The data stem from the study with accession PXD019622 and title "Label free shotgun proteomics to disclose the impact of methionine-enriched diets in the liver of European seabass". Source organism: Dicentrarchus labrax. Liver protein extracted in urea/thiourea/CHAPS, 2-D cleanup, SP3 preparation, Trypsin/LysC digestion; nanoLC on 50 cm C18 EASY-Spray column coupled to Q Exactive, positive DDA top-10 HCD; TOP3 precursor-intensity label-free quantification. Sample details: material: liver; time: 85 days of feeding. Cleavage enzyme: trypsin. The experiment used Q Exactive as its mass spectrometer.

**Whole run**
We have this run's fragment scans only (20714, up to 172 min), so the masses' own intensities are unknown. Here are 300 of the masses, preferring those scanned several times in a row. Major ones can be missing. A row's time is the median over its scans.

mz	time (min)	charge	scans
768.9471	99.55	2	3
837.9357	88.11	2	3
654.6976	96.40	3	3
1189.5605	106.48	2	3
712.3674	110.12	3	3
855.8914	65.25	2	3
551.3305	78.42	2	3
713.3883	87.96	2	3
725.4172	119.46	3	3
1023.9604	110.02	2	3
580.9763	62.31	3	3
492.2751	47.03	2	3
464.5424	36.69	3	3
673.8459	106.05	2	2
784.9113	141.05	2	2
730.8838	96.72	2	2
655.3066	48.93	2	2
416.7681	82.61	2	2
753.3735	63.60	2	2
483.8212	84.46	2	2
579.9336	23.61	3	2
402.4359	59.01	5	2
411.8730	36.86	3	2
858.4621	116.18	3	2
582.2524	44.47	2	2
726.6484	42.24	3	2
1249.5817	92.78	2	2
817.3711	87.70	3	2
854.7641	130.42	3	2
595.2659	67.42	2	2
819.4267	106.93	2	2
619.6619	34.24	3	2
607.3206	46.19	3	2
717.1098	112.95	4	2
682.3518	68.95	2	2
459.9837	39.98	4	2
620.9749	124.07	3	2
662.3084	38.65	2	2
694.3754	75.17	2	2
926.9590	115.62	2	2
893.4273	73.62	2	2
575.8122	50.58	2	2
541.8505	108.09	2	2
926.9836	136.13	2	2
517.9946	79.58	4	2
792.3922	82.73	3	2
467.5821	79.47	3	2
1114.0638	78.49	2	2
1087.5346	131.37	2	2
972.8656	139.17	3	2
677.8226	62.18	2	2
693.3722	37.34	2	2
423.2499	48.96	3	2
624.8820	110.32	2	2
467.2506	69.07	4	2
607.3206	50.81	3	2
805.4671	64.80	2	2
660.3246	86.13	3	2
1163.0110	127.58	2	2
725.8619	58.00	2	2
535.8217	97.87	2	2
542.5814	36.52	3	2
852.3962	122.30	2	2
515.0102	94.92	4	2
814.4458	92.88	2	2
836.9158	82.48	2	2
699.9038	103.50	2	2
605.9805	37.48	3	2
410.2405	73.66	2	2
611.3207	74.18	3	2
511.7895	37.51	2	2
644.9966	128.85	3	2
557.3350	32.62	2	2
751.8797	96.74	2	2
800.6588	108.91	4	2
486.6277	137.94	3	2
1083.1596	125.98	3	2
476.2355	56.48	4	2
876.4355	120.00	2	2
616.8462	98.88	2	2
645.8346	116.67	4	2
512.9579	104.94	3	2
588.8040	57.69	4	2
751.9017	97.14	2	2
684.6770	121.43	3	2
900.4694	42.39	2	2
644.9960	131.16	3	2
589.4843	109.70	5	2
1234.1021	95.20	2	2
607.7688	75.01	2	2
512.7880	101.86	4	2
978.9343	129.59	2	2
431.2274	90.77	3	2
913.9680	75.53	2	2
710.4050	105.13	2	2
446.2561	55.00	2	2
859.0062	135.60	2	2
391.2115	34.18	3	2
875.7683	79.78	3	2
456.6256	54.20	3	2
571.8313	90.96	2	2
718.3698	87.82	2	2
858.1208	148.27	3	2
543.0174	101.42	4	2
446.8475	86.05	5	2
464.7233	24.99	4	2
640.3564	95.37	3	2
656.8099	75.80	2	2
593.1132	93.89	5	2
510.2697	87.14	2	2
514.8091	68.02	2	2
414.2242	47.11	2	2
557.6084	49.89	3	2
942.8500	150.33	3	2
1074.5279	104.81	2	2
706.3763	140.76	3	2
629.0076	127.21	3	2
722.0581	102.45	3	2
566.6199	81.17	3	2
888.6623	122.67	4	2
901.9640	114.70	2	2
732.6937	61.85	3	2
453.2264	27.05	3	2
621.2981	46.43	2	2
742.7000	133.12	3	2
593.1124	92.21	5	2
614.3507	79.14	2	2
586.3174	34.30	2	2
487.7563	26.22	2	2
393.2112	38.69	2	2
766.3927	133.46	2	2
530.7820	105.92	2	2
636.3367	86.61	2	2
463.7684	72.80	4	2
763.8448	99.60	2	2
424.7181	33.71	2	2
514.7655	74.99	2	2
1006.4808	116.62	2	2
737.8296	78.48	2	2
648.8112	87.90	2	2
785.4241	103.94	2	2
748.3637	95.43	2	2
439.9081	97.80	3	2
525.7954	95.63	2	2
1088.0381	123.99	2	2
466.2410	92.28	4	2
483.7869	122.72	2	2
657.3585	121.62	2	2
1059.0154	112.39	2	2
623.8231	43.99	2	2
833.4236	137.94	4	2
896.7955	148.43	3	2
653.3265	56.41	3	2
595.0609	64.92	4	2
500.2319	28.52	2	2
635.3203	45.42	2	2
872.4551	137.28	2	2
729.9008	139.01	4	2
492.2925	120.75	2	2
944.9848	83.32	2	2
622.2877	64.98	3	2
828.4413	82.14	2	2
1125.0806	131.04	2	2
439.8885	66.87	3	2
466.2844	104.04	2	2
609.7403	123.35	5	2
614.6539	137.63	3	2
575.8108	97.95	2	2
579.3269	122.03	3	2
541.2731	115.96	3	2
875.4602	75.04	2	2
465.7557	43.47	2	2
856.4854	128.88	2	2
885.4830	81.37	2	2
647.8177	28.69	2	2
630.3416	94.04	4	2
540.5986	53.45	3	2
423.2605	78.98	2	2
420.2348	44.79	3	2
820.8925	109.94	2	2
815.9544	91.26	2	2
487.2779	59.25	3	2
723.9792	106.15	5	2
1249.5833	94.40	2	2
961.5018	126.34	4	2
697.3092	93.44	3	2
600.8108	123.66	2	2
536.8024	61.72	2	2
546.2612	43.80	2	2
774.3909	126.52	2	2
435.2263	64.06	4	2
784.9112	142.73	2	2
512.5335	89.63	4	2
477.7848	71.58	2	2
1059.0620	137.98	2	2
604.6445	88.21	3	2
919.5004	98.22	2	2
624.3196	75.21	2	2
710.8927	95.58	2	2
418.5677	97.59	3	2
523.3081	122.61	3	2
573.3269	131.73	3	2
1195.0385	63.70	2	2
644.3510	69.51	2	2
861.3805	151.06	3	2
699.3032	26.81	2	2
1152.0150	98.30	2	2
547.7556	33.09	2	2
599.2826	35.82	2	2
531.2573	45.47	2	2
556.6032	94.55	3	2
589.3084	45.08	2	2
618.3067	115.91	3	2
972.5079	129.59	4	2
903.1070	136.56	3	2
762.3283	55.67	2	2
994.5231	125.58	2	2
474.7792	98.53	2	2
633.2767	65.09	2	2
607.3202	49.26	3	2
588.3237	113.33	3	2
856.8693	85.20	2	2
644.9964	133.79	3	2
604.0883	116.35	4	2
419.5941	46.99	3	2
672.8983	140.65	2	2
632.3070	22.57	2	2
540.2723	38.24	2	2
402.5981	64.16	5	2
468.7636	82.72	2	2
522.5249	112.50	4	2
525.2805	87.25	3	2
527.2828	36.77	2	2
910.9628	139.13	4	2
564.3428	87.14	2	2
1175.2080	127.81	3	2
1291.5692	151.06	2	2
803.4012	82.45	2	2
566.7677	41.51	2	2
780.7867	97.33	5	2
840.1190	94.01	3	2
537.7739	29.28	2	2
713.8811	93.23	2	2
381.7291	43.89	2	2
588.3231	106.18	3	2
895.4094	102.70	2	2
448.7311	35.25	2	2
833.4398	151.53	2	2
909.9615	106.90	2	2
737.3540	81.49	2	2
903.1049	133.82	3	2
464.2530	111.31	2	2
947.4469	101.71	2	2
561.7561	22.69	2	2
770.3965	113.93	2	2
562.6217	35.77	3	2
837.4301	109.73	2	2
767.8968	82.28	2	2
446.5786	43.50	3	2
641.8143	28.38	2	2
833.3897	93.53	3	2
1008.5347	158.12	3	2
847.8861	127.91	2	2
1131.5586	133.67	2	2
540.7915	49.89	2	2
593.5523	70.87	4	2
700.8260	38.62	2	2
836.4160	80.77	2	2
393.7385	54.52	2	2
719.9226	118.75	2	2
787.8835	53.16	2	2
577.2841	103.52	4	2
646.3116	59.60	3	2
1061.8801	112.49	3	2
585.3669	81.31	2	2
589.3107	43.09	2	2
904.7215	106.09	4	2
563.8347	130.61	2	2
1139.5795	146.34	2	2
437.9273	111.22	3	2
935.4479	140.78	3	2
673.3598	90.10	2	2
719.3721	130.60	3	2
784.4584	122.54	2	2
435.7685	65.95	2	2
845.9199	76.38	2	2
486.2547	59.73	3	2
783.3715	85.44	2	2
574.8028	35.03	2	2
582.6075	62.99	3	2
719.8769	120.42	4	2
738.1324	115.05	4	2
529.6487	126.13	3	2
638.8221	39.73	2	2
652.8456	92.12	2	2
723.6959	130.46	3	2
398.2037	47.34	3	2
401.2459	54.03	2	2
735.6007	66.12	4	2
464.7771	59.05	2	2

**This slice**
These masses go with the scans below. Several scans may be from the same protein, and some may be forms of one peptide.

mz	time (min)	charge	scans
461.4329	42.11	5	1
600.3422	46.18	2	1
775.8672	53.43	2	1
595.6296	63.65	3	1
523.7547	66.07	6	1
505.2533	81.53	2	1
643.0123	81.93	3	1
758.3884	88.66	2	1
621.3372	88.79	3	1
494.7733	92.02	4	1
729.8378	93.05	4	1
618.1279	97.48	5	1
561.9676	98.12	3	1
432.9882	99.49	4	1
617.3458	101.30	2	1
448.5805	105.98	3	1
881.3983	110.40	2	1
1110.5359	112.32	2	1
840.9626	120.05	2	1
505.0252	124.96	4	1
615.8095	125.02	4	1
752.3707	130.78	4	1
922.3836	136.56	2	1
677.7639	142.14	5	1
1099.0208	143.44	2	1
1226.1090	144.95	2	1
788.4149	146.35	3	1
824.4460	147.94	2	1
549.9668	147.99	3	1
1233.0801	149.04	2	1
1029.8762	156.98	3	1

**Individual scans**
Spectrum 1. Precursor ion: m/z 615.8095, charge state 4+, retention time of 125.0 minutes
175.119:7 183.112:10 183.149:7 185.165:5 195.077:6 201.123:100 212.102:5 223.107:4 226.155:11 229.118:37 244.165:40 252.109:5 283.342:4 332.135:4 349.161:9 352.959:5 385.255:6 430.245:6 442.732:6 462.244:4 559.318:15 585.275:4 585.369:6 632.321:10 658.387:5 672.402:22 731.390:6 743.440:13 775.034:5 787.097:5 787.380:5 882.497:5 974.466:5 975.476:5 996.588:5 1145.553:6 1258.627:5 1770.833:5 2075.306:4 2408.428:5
Annotated peaks: 244.165 -> y2, 430.245 -> y3, 632.321 -> y5, 731.390 -> y6, 1145.553 -> y9, 1258.627 -> y10, 229.118 -> b2, 226.155 -> y2-H2O, 201.123 -> a2, 212.102 -> PN internal, 252.109 -> NH internal, 349.161 -> PNH internal, 462.244 -> PNHL internal
Putative peptide: DLVPNHLSYYLYNHVAMWPK [high, 90%]

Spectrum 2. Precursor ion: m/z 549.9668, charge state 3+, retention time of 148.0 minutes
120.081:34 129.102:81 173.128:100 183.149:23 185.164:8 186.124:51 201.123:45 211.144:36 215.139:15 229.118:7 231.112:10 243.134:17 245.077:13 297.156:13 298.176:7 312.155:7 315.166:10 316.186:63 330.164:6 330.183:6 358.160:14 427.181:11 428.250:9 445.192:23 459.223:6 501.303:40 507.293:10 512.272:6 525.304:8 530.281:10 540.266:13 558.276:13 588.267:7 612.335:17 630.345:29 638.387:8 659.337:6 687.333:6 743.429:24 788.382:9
Annotated peaks: 316.186 -> y3, 501.303 -> y5, 630.345 -> y6, 743.429 -> y7, 201.123 -> b2, 330.164 -> b3, 445.192 -> b4, 558.276 -> b5, 298.176 -> y3-H2O, 612.335 -> y6-H2O, 312.155 -> b3-H2O, 427.181 -> b4-H2O, 540.266 -> b5-H2O, 687.333 -> b6-H2O, 788.382 -> b7-H2O, 173.128 -> a2, 530.281 -> a5, 183.149 -> PL-CO internal, 186.124 -> GK internal, 211.144 -> PL internal, 215.139 -> LE-CO internal, 229.118 -> DI internal, 243.134 -> LE internal, 245.077 -> ED internal, 297.156 -> EGK-H2O internal, 315.166 -> EGK internal, 358.160 -> LED internal, 428.250 -> LEGK internal, 120.081 -> immonium F
Putative peptide: SLEDIFTVLEGKPLS [very high, 99%]

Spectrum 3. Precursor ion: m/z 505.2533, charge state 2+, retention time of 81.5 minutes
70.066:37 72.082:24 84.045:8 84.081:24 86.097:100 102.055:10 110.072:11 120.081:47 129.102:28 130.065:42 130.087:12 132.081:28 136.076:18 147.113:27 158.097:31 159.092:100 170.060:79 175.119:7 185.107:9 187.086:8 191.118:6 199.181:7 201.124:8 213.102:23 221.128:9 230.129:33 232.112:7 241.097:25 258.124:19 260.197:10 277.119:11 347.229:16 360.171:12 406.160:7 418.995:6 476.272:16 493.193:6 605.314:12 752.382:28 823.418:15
Annotated peaks: 147.113 -> y1, 260.197 -> y2, 347.229 -> y3, 476.272 -> y4, 605.314 -> y5, 752.382 -> y6, 823.418 -> y7, 258.124 -> b2, 129.102 -> y1-H2O, 130.087 -> y1-NH3, 230.129 -> a2, 201.124 -> SL internal, 277.119 -> FE internal, 406.160 -> FEE internal, 493.193 -> FEES internal, 84.045 -> immonium E-H2O, 84.081 -> immonium K-NH3, 86.097 -> immonium L/I, 102.055 -> immonium E, 120.081 -> immonium F, 159.092 -> immonium W
Putative peptide: WAFEESLK [very high, 99%]

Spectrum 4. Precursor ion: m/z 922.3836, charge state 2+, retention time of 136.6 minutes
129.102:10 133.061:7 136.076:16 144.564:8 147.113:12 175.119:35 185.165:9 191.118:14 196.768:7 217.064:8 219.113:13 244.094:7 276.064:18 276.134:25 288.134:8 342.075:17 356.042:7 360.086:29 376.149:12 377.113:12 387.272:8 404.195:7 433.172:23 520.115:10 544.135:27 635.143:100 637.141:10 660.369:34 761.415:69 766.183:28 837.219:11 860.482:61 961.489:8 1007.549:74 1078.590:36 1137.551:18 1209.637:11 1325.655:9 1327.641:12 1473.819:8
Annotated peaks: 175.119 -> y1, 387.272 -> y3, 660.369 -> y6, 761.415 -> y7, 860.482 -> y8, 1007.549 -> y9, 1078.590 -> y10, 1209.637 -> y11, 360.086 -> b3, 520.115 -> b4, 635.143 -> b5, 766.183 -> b6, 837.219 -> b7, 342.075 -> b3-H2O, 217.064 -> a2, 191.118 -> AF-CO internal, 219.113 -> AF internal, 276.064 -> DC[Carbamidomethyl] internal, 377.113 -> TDC[Carbamidomethyl] internal
Putative peptide: C[Pyro-carbamidomethyl]TDC[Carbamidomethyl]DMAFVTSGELVR [moderate, 70%]

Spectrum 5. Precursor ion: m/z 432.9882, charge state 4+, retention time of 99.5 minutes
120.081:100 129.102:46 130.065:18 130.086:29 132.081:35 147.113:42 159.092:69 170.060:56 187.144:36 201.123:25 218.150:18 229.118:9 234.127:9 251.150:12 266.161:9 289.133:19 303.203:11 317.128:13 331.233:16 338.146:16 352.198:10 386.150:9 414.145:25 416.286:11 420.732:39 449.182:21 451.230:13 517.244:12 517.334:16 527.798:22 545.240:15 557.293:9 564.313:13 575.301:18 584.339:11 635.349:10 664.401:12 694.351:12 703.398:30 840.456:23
Annotated peaks: 147.113 -> y1, 218.150 -> y2, 331.233 -> y3, 575.301 -> y5, 703.398 -> y6, 840.456 -> y7, 420.732 -> y7^2, 527.798 -> y9^2, 584.339 -> y10^2, 449.182 -> b3, 129.102 -> y1-H2O, 130.086 -> y1-NH3, 201.123 -> y2-NH3, 557.293 -> y5-H2O, 229.118 -> DL internal, 251.150 -> LH internal, 266.161 -> HK internal, 352.198 -> TLH internal, 120.081 -> immonium F, 159.092 -> immonium W
Putative peptide: WFDLLTLHKEDLAK [very high, 99%]
Further peaks fit a co-eluting peptide: EHALLAFTLGVK (3+), giving 303.203 -> y3, 338.146 -> b3, 416.286 -> y4, 451.230 -> b4, 517.334 -> y5, 564.313 -> b5, 635.349 -> b6, 664.401 -> y6

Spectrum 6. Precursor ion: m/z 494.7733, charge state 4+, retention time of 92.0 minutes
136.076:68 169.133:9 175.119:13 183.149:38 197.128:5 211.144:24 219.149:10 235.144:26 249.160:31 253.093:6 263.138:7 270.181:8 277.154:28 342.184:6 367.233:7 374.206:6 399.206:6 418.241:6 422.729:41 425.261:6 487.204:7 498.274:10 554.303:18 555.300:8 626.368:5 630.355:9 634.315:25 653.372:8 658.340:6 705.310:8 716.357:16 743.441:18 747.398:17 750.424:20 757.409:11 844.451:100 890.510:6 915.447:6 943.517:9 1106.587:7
Annotated peaks: 418.241 -> y3, 634.315 -> y5, 747.398 -> y6, 374.206 -> y6^2, 844.451 -> y7, 422.729 -> y7^2, 943.517 -> y8, 1106.587 -> y9, 658.340 -> b6, 757.409 -> b7, 169.133 -> VP-CO internal, 183.149 -> PL-CO internal, 197.128 -> VP internal, 211.144 -> PL internal, 235.144 -> YV-CO internal, 249.160 -> IY-CO internal, 263.138 -> YV internal, 270.181 -> GVI internal, 277.154 -> IY internal, 342.184 -> PLM internal, 399.206 -> PLMG internal, 498.274 -> PLMGV internal, 136.076 -> immonium Y
Putative peptide: MKPLMGVIYVPLTDRDK [very high, 99%]

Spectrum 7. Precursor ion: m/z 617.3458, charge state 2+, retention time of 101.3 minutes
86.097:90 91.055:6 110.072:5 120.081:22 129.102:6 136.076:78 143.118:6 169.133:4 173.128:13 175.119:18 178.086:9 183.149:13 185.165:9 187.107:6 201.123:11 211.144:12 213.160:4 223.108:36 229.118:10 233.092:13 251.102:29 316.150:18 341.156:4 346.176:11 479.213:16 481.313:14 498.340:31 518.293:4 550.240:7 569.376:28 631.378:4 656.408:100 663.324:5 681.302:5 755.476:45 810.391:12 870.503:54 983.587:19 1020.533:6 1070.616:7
Annotated peaks: 175.119 -> y1, 498.340 -> y4, 569.376 -> y5, 656.408 -> y6, 755.476 -> y7, 870.503 -> y8, 983.587 -> y9, 1070.616 -> y10, 251.102 -> b2, 479.213 -> b4, 481.313 -> y4-NH3, 233.092 -> b2-H2O, 346.176 -> b3-H2O, 223.108 -> a2, 173.128 -> SL-CO internal, 183.149 -> PL-CO internal, 187.107 -> VS internal, 201.123 -> SL internal, 211.144 -> PL internal, 229.118 -> LD internal, 316.150 -> SLD internal, 86.097 -> immonium L/I, 136.076 -> immonium Y
Putative peptide: YSLDVSAPLLR [very high, 99%]

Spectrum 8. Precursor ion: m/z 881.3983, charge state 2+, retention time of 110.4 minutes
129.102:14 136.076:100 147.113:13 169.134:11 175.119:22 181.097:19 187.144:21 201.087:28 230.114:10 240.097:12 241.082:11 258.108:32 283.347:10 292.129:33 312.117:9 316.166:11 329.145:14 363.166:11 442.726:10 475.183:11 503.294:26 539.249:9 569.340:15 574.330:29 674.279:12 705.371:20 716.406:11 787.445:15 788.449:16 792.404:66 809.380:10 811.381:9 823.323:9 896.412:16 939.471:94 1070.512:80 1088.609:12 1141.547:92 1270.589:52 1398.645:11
Annotated peaks: 175.119 -> y1, 503.294 -> y4, 574.330 -> y5, 705.371 -> y6, 792.404 -> y7, 939.471 -> y8, 1070.512 -> y9, 1141.547 -> y10, 1270.589 -> y11, 1398.645 -> y12, 201.087 -> b2, 823.323 -> b7, 475.183 -> b4-NH3, 674.279 -> b6-H2O, 230.114 -> QE-CO internal, 240.097 -> QE-H2O internal, 258.108 -> QE internal, 292.129 -> YQ internal, 329.145 -> QEA internal, 363.166 -> AYQ internal, 136.076 -> immonium Y
Putative peptide: EAYQEAMFSMATLNR [very high, 99%]

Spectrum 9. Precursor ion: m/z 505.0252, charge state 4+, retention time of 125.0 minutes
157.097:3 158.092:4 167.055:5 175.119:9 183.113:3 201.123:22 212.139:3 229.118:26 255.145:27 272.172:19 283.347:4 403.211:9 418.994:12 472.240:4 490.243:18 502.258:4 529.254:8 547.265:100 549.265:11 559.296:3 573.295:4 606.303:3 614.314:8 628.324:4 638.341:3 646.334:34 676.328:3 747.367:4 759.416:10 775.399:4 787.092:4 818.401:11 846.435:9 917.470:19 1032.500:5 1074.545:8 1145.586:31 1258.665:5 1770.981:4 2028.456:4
Annotated peaks: 175.119 -> y1, 272.172 -> y2, 403.211 -> y3, 490.243 -> y4, 547.265 -> y5, 646.334 -> y6, 759.416 -> y7, 229.118 -> b2, 775.399 -> b7, 502.258 -> b9^2, 1074.545 -> b10, 1145.586 -> b11, 573.295 -> b11^2, 1258.665 -> b12, 158.092 -> y1-NH3, 255.145 -> y2-NH3, 529.254 -> y5-H2O, 628.324 -> y6-H2O, 201.123 -> a2, 157.097 -> VG internal, 472.240 -> KDID internal
Putative peptide: VEVGFKDIDAAILVGSMPR [very high, 99%]

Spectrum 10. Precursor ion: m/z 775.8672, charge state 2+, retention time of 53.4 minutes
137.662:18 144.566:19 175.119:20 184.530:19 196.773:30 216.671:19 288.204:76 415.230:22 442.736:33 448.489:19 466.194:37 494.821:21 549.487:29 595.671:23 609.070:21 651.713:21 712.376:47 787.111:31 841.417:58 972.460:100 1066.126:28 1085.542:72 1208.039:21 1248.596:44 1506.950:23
Annotated peaks: 175.119 -> y1, 288.204 -> y2, 712.376 -> y6, 841.417 -> y7, 972.460 -> y8, 1085.542 -> y9, 1248.596 -> y10, 466.194 -> b4
Putative peptide: SSQYLMETAHDLR [very high, 99%]

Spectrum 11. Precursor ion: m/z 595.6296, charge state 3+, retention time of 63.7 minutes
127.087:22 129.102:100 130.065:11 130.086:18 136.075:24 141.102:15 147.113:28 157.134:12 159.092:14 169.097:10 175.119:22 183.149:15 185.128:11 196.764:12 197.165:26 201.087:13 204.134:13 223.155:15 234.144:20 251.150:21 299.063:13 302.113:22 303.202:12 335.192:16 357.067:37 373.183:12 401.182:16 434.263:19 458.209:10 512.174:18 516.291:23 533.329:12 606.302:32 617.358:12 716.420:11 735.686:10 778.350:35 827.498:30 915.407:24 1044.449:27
Annotated peaks: 175.119 -> y1, 606.302 -> y5, 778.350 -> y7, 915.407 -> y8, 458.209 -> y8^2, 1044.449 -> y9, 401.182 -> WDV internal, 159.092 -> immonium W
Putative peptide: KIWDVVEHGDIGC[Carbamidomethyl]TR [high, 90%]

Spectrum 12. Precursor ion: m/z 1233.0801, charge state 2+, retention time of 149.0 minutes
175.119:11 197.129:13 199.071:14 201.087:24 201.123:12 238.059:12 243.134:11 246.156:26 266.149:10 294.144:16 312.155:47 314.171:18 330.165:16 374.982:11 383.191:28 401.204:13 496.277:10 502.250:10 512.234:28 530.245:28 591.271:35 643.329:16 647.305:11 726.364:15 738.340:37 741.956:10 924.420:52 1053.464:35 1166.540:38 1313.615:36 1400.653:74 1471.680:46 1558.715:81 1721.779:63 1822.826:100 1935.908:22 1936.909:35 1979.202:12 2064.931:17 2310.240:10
Annotated peaks: 175.119 -> y1, 246.156 -> y2, 591.271 -> y5, 738.340 -> y6, 924.420 -> y7, 1053.464 -> y8, 1166.540 -> y9, 1313.615 -> y10, 1400.653 -> y11, 1471.680 -> y12, 1558.715 -> y13, 1721.779 -> y14, 1822.826 -> y15, 1935.908 -> y16, 330.165 -> b3, 401.204 -> b4, 530.245 -> b5, 643.329 -> b6, 199.071 -> b2-H2O, 312.155 -> b3-H2O, 383.191 -> b4-H2O, 512.234 -> b5-H2O, 726.364 -> b7-H2O, 502.250 -> a5, 201.087 -> AE internal, 201.123 -> SL internal, 243.134 -> EI internal, 314.171 -> LAE internal, 1936.909 -> y16+i
Putative peptide: ESLAEITYSASFLEWFSEEAR [very high, 99%]

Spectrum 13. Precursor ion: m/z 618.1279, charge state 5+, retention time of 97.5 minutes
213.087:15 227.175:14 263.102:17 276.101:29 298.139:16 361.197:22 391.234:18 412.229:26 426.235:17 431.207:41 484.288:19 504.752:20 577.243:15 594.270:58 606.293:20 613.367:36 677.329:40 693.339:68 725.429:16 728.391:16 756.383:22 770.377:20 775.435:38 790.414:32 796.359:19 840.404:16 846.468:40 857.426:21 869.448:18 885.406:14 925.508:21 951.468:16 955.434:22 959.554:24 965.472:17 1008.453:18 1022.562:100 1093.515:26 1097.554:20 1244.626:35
Annotated peaks: 484.288 -> y4, 725.429 -> y6, 925.508 -> y8, 1022.562 -> y9, 431.207 -> b4, 594.270 -> b5, 693.339 -> b6, 840.404 -> b7, 955.434 -> b8, 577.243 -> b5-NH3, 298.139 -> PAE internal, 426.235 -> KPAE internal
Putative peptide: KGNMYVFDIVDRDGNLVKPAEIQSHLK [high, 90%]

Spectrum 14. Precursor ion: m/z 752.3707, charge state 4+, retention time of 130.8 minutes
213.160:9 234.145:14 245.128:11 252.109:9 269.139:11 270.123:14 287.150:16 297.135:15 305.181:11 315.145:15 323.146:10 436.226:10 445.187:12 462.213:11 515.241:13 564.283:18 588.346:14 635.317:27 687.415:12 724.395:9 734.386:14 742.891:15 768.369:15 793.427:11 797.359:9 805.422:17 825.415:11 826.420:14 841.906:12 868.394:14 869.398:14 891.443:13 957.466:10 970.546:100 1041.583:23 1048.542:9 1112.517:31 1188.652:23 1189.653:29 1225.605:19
Annotated peaks: 234.145 -> y2, 305.181 -> y3, 436.226 -> y4, 564.283 -> y6, 635.317 -> y7, 734.386 -> y8, 805.422 -> y9, 1048.542 -> y11, 768.369 -> y16^2, 841.906 -> y17^2, 891.443 -> y18^2, 797.359 -> b8, 868.394 -> b9, 1112.517 -> b11, 1225.605 -> b12, 245.128 -> y5-H2O^2, 252.109 -> GGH internal, 323.146 -> GGHA internal, 869.398 -> b9+i
Putative peptide: ATMELGGHAPFIVFDSADVDKAVAGAMASK [high, 90%]

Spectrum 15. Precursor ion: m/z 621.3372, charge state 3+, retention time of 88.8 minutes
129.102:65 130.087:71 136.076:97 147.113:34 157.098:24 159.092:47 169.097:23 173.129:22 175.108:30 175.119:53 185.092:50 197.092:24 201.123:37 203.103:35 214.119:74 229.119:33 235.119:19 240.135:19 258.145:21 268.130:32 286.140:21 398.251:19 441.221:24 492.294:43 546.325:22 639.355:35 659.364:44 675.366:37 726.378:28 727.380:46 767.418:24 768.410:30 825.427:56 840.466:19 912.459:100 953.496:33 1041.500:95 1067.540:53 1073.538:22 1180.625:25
Annotated peaks: 147.113 -> y1, 546.325 -> y5, 675.366 -> y6, 398.251 -> b3, 659.364 -> b5, 1073.538 -> b9, 129.102 -> y1-H2O, 130.087 -> y1-NH3, 258.145 -> y2-NH3
Putative peptide: RLQFNLDGELETGIQK as its M+1 isotope [high, 90%]

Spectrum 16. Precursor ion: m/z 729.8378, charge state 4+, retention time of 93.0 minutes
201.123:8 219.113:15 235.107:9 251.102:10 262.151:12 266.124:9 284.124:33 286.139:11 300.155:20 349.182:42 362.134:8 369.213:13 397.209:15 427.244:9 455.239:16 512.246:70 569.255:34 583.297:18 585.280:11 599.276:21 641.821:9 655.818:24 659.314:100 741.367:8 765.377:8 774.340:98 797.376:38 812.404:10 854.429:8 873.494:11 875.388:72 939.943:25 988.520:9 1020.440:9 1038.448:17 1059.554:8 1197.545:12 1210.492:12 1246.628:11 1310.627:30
Annotated peaks: 262.151 -> y2, 349.182 -> y3, 512.246 -> y4, 659.314 -> y5, 774.340 -> y6, 875.388 -> y7, 1038.448 -> y8, 1210.492 -> y10, 219.113 -> b2, 455.239 -> b4, 583.297 -> b5, 741.367 -> b7, 812.404 -> b8, 1197.545 -> b11, 599.276 -> b11^2, 1310.627 -> b12, 655.818 -> b12^2, 797.376 -> b15^2, 939.943 -> b18^2, 1020.440 -> y8-H2O, 1246.628 -> b12-CH4SO, 427.244 -> a4, 251.102 -> YS internal, 266.124 -> HQ internal, 284.124 -> PAD internal, 286.139 -> DIG internal, 300.155 -> ADI internal, 397.209 -> LPAD internal, 569.255 -> PADIGD internal
Putative peptide: AFVHQSAATM[Oxidation]HLPADIGDYTDFYSSR [very high, 99%]

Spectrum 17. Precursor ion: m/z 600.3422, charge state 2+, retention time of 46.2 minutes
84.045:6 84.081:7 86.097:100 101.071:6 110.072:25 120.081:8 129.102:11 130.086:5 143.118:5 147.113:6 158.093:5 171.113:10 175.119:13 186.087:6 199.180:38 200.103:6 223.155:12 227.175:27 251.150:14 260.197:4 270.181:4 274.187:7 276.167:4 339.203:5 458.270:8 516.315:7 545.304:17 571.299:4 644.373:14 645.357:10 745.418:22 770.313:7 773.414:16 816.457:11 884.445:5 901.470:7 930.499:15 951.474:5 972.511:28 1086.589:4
Annotated peaks: 175.119 -> y1, 458.270 -> y4, 545.304 -> y5, 644.373 -> y6, 745.418 -> y7, 816.457 -> y8, 930.499 -> y9, 1086.589 -> y11, 171.113 -> b2, 270.181 -> b3, 158.093 -> y1-NH3, 143.118 -> a2, 186.087 -> NA internal, 86.097 -> immonium L/I
Putative peptide: IGVNATVSPVSR [very high, 99%]

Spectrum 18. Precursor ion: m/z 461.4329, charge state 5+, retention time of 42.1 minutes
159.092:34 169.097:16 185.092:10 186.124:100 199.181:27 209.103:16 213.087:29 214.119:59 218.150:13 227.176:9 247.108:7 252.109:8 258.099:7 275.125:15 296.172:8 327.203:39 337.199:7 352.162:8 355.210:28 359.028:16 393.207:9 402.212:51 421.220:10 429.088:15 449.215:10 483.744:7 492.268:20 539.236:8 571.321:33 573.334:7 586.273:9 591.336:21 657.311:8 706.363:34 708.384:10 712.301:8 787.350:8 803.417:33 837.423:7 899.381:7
Annotated peaks: 218.150 -> y2, 355.210 -> y3, 492.268 -> y4, 591.336 -> y5, 296.172 -> y5^2, 706.363 -> y6, 803.417 -> y7, 402.212 -> y7^2, 483.744 -> y8^2, 214.119 -> b2, 327.203 -> b3, 337.199 -> y3-H2O, 393.207 -> y7-H2O^2, 186.124 -> a2, 185.092 -> PD-CO internal, 199.181 -> II-CO internal, 209.103 -> HA internal, 213.087 -> PD internal, 227.176 -> II internal, 252.109 -> NH internal, 275.125 -> HH internal, 352.162 -> DVH internal, 449.215 -> PDVH internal, 586.273 -> PDVHH internal, 657.311 -> PDVHHA internal, 159.092 -> immonium W
Putative peptide: NVIIWGNHSSTQYPDVHHAK [high, 90%]

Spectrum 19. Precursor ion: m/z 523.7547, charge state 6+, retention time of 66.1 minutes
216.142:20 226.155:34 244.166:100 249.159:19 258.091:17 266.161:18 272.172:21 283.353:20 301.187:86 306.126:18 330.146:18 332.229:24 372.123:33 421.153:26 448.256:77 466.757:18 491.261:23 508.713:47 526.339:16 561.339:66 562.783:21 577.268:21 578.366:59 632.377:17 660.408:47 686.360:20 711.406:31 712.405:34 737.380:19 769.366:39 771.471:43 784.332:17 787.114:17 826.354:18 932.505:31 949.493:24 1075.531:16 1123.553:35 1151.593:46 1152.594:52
Annotated peaks: 244.166 -> y2, 301.187 -> y3, 448.256 -> y4, 561.339 -> y5, 660.408 -> y6, 1151.593 -> y10, 226.155 -> y2-H2O, 421.153 -> PYC[Carbamidomethyl] internal, 1152.594 -> y10+i
Putative peptide: TLAPGSHAEHDGQPYC[Carbamidomethyl]HKPC[Carbamidomethyl]YAVLFGPK [low, 50%]; alternatively LLNAGGHAEHDGRPYC[Carbamidomethyl]HKPC[Carbamidomethyl]YAALFGPK as its M+1 isotope [very low, 5%]

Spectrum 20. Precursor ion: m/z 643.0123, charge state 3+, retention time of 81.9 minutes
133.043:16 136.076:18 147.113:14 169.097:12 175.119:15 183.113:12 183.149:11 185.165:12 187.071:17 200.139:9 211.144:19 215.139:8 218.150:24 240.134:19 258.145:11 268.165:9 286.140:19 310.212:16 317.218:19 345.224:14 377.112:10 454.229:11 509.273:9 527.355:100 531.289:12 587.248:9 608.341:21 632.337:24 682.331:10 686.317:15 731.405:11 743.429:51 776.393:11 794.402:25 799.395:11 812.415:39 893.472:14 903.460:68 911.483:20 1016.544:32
Annotated peaks: 147.113 -> y1, 218.150 -> y2, 317.218 -> y3, 527.355 -> y5, 743.429 -> y7, 903.460 -> y8, 1016.544 -> y9, 258.145 -> b2, 812.415 -> b8, 911.483 -> b9, 200.139 -> y2-H2O, 240.134 -> b2-H2O, 509.273 -> b5-H2O, 608.341 -> b6-H2O, 794.402 -> b8-H2O, 893.472 -> b9-H2O, 169.097 -> PA internal, 183.149 -> PL-CO internal, 187.071 -> GE internal, 211.144 -> PL internal, 268.165 -> PAV internal, 286.140 -> VGE internal, 310.212 -> PLV internal, 377.112 -> C[Carbamidomethyl]TD internal, 454.229 -> PAVGE internal, 133.043 -> immonium C(cam)
Putative peptide: EKTPAVGEVLC[Carbamidomethyl]TDPLVAK [very high, 99%]

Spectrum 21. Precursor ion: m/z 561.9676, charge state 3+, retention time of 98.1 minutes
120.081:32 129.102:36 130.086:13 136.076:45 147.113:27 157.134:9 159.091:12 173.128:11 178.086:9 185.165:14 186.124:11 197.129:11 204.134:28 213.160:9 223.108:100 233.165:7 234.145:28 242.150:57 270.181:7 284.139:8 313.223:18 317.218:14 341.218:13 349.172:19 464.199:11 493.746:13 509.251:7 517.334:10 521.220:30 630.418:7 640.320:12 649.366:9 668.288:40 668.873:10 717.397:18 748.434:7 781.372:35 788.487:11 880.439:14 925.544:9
Annotated peaks: 147.113 -> y1, 204.134 -> y2, 317.218 -> y3, 517.334 -> y5, 630.418 -> y6, 788.487 -> y8, 925.544 -> y9, 668.873 -> y12^2, 717.397 -> y13^2, 129.102 -> y1-H2O, 130.086 -> y1-NH3, 186.124 -> y2-H2O, 223.108 -> a2, 509.251 -> PPWQ internal, 136.076 -> immonium Y, 159.091 -> immonium W
Putative peptide: SYPPWQHSALSLLGK [very high, 99%]

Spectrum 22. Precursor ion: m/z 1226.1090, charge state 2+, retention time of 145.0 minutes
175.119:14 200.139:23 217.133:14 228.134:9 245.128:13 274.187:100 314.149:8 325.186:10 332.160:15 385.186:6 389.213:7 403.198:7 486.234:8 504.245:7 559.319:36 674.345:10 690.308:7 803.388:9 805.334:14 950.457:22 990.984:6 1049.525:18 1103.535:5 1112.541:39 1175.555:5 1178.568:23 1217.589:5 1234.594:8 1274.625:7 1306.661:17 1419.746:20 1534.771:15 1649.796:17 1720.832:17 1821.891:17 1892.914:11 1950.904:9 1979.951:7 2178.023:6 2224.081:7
Annotated peaks: 175.119 -> y1, 274.187 -> y2, 389.213 -> y3, 559.319 -> y5, 674.345 -> y6, 803.388 -> y7, 950.457 -> y8, 1049.525 -> y9, 1178.568 -> y10, 1306.661 -> y11, 1419.746 -> y12, 1534.771 -> y13, 1649.796 -> y14, 1720.832 -> y15, 1821.891 -> y16, 1979.951 -> y18, 2224.081 -> y20, 1112.541 -> y20^2, 228.134 -> b2, 325.186 -> b3, 2178.023 -> b20, 1103.535 -> y20-H2O^2, 200.139 -> a2, 1217.589 -> p-NH3^2, 217.133 -> PF-CO internal, 245.128 -> PF internal, 314.149 -> PFS-H2O internal, 332.160 -> PFS internal, 403.198 -> PFSA internal, 504.245 -> PFSAT internal
Putative peptide: NLPFSATADDLKEVFEDAVDVR [very high, 99%]

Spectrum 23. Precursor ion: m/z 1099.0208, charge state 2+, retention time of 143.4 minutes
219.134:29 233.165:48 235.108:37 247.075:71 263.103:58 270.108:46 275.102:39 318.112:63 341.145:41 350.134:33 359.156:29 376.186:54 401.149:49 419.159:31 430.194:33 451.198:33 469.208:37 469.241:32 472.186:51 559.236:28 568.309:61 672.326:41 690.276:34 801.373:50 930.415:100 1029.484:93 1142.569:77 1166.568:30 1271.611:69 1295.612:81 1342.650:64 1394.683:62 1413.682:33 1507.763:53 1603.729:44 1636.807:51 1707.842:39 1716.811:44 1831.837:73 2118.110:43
Annotated peaks: 219.134 -> y2, 1166.568 -> y10, 1295.612 -> y11, 1394.683 -> y12, 1507.763 -> y13, 1636.807 -> y14, 1707.842 -> y15, 247.075 -> b2, 318.112 -> b3, 419.159 -> b4, 690.276 -> b7, 1603.729 -> b15, 1716.811 -> b16, 1831.837 -> b17, 401.149 -> b4-H2O, 472.186 -> b5-H2O, 235.108 -> DF-CO internal, 263.103 -> DF internal, 359.156 -> DATA internal, 376.186 -> LDF internal
Putative peptide: MDATAAELVEERDTALDFLS [very high, 99%]

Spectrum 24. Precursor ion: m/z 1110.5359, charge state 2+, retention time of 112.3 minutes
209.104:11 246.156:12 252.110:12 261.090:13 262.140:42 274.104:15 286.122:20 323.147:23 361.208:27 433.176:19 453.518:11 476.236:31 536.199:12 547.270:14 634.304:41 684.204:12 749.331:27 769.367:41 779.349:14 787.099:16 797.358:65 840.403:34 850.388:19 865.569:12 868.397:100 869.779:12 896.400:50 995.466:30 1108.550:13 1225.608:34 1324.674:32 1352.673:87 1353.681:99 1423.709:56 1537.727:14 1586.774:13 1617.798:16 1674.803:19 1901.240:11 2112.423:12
Against scan 14, the neutral mass is about 786.40 Da lighter. The peaks in common include scan 14's b8, b9 and b12. Moved by the same mass: that scan's y11 to 262.140 (y2 here).
Annotated peaks: 262.140 -> y2, 361.208 -> y3, 476.236 -> y4, 547.270 -> y5, 634.304 -> y6, 749.331 -> y7, 896.400 -> y8, 995.466 -> y9, 1108.550 -> y10, 1352.673 -> y12, 1423.709 -> y13, 1617.798 -> y15, 1674.803 -> y16, 433.176 -> b4, 797.358 -> b8, 868.397 -> b9, 1225.608 -> b12, 1324.674 -> b13, 1586.774 -> b15, 286.122 -> b3-H2O, 779.349 -> b8-H2O, 850.388 -> b9-H2O, 769.367 -> a8, 840.403 -> a9, 209.104 -> HA internal, 252.110 -> GGH internal, 261.090 -> ME internal, 274.104 -> DSA internal, 323.147 -> GGHA internal, 1353.681 -> y12+i
Putative peptide: ATMELGGHAPFIVFDSADVDK [very high, 99%]

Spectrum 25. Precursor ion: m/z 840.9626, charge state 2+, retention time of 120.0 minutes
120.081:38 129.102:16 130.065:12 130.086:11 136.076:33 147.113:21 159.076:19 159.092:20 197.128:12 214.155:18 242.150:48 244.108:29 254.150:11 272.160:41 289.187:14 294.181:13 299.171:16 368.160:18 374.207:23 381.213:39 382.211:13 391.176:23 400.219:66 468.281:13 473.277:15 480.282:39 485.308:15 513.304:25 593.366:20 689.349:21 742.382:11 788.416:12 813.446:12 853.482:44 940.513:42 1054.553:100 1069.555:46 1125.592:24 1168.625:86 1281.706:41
Annotated peaks: 147.113 -> y1, 294.181 -> y2, 381.213 -> y3, 480.282 -> y4, 593.366 -> y5, 853.482 -> y7, 940.513 -> y8, 1069.555 -> y9, 1168.625 -> y10, 1281.706 -> y11, 159.076 -> b2, 272.160 -> b3, 400.219 -> b4, 513.304 -> b5, 129.102 -> y1-H2O, 130.086 -> y1-NH3, 254.150 -> b3-H2O, 382.211 -> b4-H2O, 485.308 -> a5, 214.155 -> IQ-CO internal, 242.150 -> IQ internal, 299.171 -> GIQ internal, 374.207 -> PYI internal, 473.277 -> PYIV internal, 120.081 -> immonium F, 136.076 -> immonium Y
Putative peptide: TGIQIVESPYIVSFK [very high, 99%]

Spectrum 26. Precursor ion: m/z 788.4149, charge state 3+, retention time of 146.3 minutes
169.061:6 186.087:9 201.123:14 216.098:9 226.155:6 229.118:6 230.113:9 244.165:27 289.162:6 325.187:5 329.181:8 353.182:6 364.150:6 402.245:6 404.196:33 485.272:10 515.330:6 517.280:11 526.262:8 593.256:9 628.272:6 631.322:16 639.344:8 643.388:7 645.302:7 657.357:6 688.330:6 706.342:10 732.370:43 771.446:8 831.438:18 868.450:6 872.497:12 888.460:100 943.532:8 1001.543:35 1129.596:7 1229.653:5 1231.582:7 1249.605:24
Annotated peaks: 244.165 -> y2, 404.196 -> y3, 517.280 -> y4, 631.322 -> y5, 732.370 -> y6, 831.438 -> y7, 888.460 -> y8, 1001.543 -> y9, 1229.653 -> y11, 186.087 -> b2, 657.357 -> b7, 1249.605 -> b12, 226.155 -> y2-H2O, 169.061 -> b2-NH3, 526.262 -> b6-H2O, 639.344 -> b7-H2O, 868.450 -> b9-H2O, 201.123 -> SI internal, 216.098 -> TN internal, 230.113 -> TQ internal, 329.181 -> TNL internal, 364.150 -> FTD internal
Putative peptide: GQGTSILTQFTDIIGVTNLC[Carbamidomethyl]PK [very high, 99%]
Further peaks fit a co-eluting peptide: EVAAFAQFGSDLDAATQQLLNR (3+), giving 229.118 -> b2, 289.162 -> y2, 402.245 -> y3, 515.330 -> y4, 643.388 -> y5, 771.446 -> y6, 872.497 -> y7, 943.532 -> y8, 1129.596 -> y10

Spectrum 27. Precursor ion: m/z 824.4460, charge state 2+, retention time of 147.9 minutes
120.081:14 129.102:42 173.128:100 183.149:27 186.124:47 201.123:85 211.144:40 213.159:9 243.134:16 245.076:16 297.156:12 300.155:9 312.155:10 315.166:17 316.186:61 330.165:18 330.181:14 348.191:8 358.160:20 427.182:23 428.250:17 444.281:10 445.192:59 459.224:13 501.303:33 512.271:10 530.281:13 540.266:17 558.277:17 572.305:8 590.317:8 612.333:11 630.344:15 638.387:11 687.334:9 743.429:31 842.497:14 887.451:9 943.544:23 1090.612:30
Same neutral mass as scan 2, at another charge and at about the same time. Recurring here: scan 2's b2, b3, b4, b5, y3, y5, y6 and y7.
Annotated peaks: 316.186 -> y3, 444.281 -> y4, 501.303 -> y5, 630.344 -> y6, 743.429 -> y7, 842.497 -> y8, 943.544 -> y9, 1090.612 -> y10, 201.123 -> b2, 330.165 -> b3, 445.192 -> b4, 558.277 -> b5, 612.333 -> y6-H2O, 312.155 -> b3-H2O, 427.182 -> b4-H2O, 540.266 -> b5-H2O, 687.334 -> b6-H2O, 887.451 -> b8-H2O, 173.128 -> a2, 530.281 -> a5, 183.149 -> PL-CO internal, 186.124 -> GK internal, 211.144 -> PL internal, 213.159 -> VL internal, 243.134 -> LE internal, 245.076 -> ED internal, 297.156 -> EGK-H2O internal, 300.155 -> LEG internal, 315.166 -> EGK internal, 330.181 -> FTV-H2O internal, 348.191 -> FTV internal, 358.160 -> LED internal, 428.250 -> LEGK internal, 120.081 -> immonium F
Putative peptide: SLEDIFTVLEGKPLS [very high, 99%]

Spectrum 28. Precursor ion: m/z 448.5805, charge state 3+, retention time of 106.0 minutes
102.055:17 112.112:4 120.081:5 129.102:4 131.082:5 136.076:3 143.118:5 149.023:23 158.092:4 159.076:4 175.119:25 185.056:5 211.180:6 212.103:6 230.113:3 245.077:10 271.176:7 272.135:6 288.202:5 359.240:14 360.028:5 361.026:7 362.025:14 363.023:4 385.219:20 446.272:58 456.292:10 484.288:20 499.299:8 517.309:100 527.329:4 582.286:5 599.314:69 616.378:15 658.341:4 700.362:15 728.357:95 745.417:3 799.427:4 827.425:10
Annotated peaks: 175.119 -> y1, 288.202 -> y2, 359.240 -> y3, 446.272 -> y4, 517.309 -> y5, 616.378 -> y6, 745.417 -> y7, 272.135 -> b2, 385.219 -> b3, 484.288 -> b4, 599.314 -> b5, 728.357 -> b6, 827.425 -> b7, 158.092 -> y1-NH3, 271.176 -> y2-NH3, 499.299 -> y5-H2O, 582.286 -> b5-NH3, 456.292 -> a4, 700.362 -> a6, 799.427 -> a7, 131.082 -> AS-CO internal, 159.076 -> AS internal, 212.103 -> ASA-H2O internal, 230.113 -> ASA internal, 245.077 -> DE internal, 102.055 -> immonium E
Putative peptide: RDLVDEVASALR [very high, 99%]

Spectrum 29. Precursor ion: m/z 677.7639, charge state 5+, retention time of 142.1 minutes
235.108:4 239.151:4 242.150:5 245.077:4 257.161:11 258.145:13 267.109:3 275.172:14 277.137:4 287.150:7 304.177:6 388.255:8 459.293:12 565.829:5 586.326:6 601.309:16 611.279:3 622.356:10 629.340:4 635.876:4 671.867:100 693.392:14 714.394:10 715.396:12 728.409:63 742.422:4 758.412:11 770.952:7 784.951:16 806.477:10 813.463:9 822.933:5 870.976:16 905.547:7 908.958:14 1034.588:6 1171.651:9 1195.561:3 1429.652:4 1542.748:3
Annotated peaks: 275.172 -> y2, 388.255 -> y3, 459.293 -> y4, 622.356 -> y5, 693.392 -> y6, 806.477 -> y7, 905.547 -> y8, 1034.588 -> y9, 1171.651 -> y10, 586.326 -> y10^2, 758.412 -> y14^2, 822.933 -> y15^2, 908.958 -> y17^2, 304.177 -> b2, 601.309 -> b5, 714.394 -> b6, 565.829 -> b9^2, 671.867 -> b11^2, 728.409 -> b12^2, 784.951 -> b13^2, 813.463 -> b14^2, 870.976 -> b15^2, 257.161 -> y2-H2O, 258.145 -> y2-NH3, 287.150 -> b2-NH3, 235.108 -> AY internal, 242.150 -> IQ internal, 245.077 -> DE internal, 267.109 -> HE internal
Putative peptide: FRAPELLFRPDLIGDESSGIHEVLAYAIQK [very high, 99%]

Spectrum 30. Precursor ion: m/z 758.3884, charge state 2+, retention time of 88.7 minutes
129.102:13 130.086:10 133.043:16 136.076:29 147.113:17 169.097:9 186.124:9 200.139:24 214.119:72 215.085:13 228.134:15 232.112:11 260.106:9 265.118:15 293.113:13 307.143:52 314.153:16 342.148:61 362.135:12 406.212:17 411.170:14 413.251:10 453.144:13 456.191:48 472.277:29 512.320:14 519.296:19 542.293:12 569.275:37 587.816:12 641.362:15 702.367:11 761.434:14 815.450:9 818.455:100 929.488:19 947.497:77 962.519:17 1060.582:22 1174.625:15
Annotated peaks: none made
Putative peptide: no confident match

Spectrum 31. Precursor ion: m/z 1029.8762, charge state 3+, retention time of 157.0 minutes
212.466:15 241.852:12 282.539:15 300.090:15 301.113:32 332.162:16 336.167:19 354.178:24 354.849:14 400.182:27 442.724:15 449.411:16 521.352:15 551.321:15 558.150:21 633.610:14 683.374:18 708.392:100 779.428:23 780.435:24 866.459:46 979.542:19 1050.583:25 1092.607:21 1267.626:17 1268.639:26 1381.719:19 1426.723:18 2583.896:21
Annotated peaks: 708.392 -> y6, 779.428 -> y7, 866.459 -> y8, 979.542 -> y9, 1050.583 -> y10, 1267.626 -> y12, 301.113 -> b3, 400.182 -> b4, 683.374 -> PVIMEI internal, 1268.639 -> y12+i
Putative peptide: ENGVVPVIMEILGQDILGC[Carbamidomethyl]ALSAPLTSYK [high, 90%]

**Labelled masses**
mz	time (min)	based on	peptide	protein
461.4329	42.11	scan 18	NVIIWGNHSSTQYPDVHHAK	Malate dehydrogenase (A0A8C4E2L8)
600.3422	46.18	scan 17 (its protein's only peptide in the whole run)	IGVNATVSPVSR	baiap2l1a (rests on one peptide)
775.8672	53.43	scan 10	SSQYLMETAHDLR	Leucine--tRNA ligase, cytoplasmic (A0A8C4GK88)
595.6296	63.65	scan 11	KIWDVVEHGDIGC[Carbamidomethyl]TR	Complement component c3b, tandem duplicate 1 (A0A8C4GSL5)
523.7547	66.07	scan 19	TLAPGSHAEHDGQPYC[Carbamidomethyl]HKPC[Carbamidomethyl]YAVLFGPK (uncertain)	Cysteine-rich protein 2 (A0A8C4F349), if the peptide is right
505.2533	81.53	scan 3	WAFEESLK	ECE1
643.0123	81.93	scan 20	EKTPAVGEVLC[Carbamidomethyl]TDPLVAK	Succinate-semialdehyde dehydrogenase (A0A8P4G5P1)
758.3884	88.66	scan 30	unlabelled	-
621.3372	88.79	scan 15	RLQFNLDGELETGIQK as its M+1 isotope	cpt2
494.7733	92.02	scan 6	MKPLMGVIYVPLTDRDK	pcmt
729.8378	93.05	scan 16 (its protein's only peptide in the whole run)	AFVHQSAATM[Oxidation]HLPADIGDYTDFYSSR	fah (rests on one peptide)
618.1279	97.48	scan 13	KGNMYVFDIVDRDGNLVKPAEIQSHLK	cpt2
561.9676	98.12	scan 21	SYPPWQHSALSLLGK	Leucine--tRNA ligase, cytoplasmic (A0A8C4GK88)
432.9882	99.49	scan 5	WFDLLTLHKEDLAK	Succinate-semialdehyde dehydrogenase (A0A8P4G5P1)
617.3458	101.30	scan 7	YSLDVSAPLLR	Succinate-semialdehyde dehydrogenase (A0A8P4G5P1)
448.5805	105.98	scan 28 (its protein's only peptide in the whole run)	RDLVDEVASALR	fuca2 (rests on one peptide)
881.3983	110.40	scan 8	EAYQEAMFSMATLNR	selenide, water dikinase (A0A8C4E5E9)
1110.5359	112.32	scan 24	ATMELGGHAPFIVFDSADVDK	Succinate-semialdehyde dehydrogenase (A0A8P4G5P1)
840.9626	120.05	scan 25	TGIQIVESPYIVSFK	Complement component c3b, tandem duplicate 1 (A0A8C4GSL5)
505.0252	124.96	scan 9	VEVGFKDIDAAILVGSMPR	Malate dehydrogenase (A0A8C4E2L8)
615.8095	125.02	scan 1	DLVPNHLSYYLYNHVAMWPK	Leucine--tRNA ligase, cytoplasmic (A0A8C4GK88)
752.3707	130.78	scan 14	ATMELGGHAPFIVFDSADVDKAVAGAMASK	Succinate-semialdehyde dehydrogenase (A0A8P4G5P1)
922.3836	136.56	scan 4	C[Pyro-carbamidomethyl]TDC[Carbamidomethyl]DMAFVTSGELVR (uncertain)	Transcriptional repressor CTCF (A0A8C4F3L4), if the peptide is right
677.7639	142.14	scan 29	FRAPELLFRPDLIGDESSGIHEVLAYAIQK	actr1b
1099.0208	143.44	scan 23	MDATAAELVEERDTALDFLS	Malate dehydrogenase (A0A8C4E2L8)
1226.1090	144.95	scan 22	NLPFSATADDLKEVFEDAVDVR	ncl
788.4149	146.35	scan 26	GQGTSILTQFTDIIGVTNLC[Carbamidomethyl]PK	Tetraspanin (A0A8P4KKJ0)
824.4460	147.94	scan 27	SLEDIFTVLEGKPLS	cpt2
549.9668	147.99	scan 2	SLEDIFTVLEGKPLS	cpt2
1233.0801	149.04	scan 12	ESLAEITYSASFLEWFSEEAR	Succinate-semialdehyde dehydrogenase (A0A8P4G5P1)
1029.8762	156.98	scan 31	ENGVVPVIMEILGQDILGC[Carbamidomethyl]ALSAPLTSYK	Leucine--tRNA ligase, cytoplasmic (A0A8C4GK88)

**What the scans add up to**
- Scans 1, 10, 21 and 31: 4 peptides of Leucine--tRNA ligase, cytoplasmic (LOC127363473, A0A8C4GK88). These scans cover residues 459-487, 793-812, 1015-1027 and 1060-1074 of its 1293 residues.
- Scans 2, 13, 15 and 27: 3 peptides of Carnitine O-palmitoyltransferase 2, mitochondrial (cpt2, A0A8C4GJM7). These scans cover residues 257-283, 423-438 and 652-666 of its 666 residues.
- Scans 5, 7, 12, 14, 20 and 24: 6 peptides of Succinate-semialdehyde dehydrogenase (A0A8P4G5P1). These scans cover residues 42-52, 119-132, 144-164, 254-271 and 295-324 of its 527 residues.
- Scans 9, 18 and 23: 3 peptides of Malate dehydrogenase (LOC127355049, A0A8C4E2L8). These scans cover residues 92-110, 198-217 and 331-350 of its 351 residues.
- Scans 11 and 25: 2 peptides of Complement component c3b, tandem duplicate 1 (LOC127354096, A0A8C4GSL5). These scans cover residues 369-383 and 638-652 of its 1784 residues.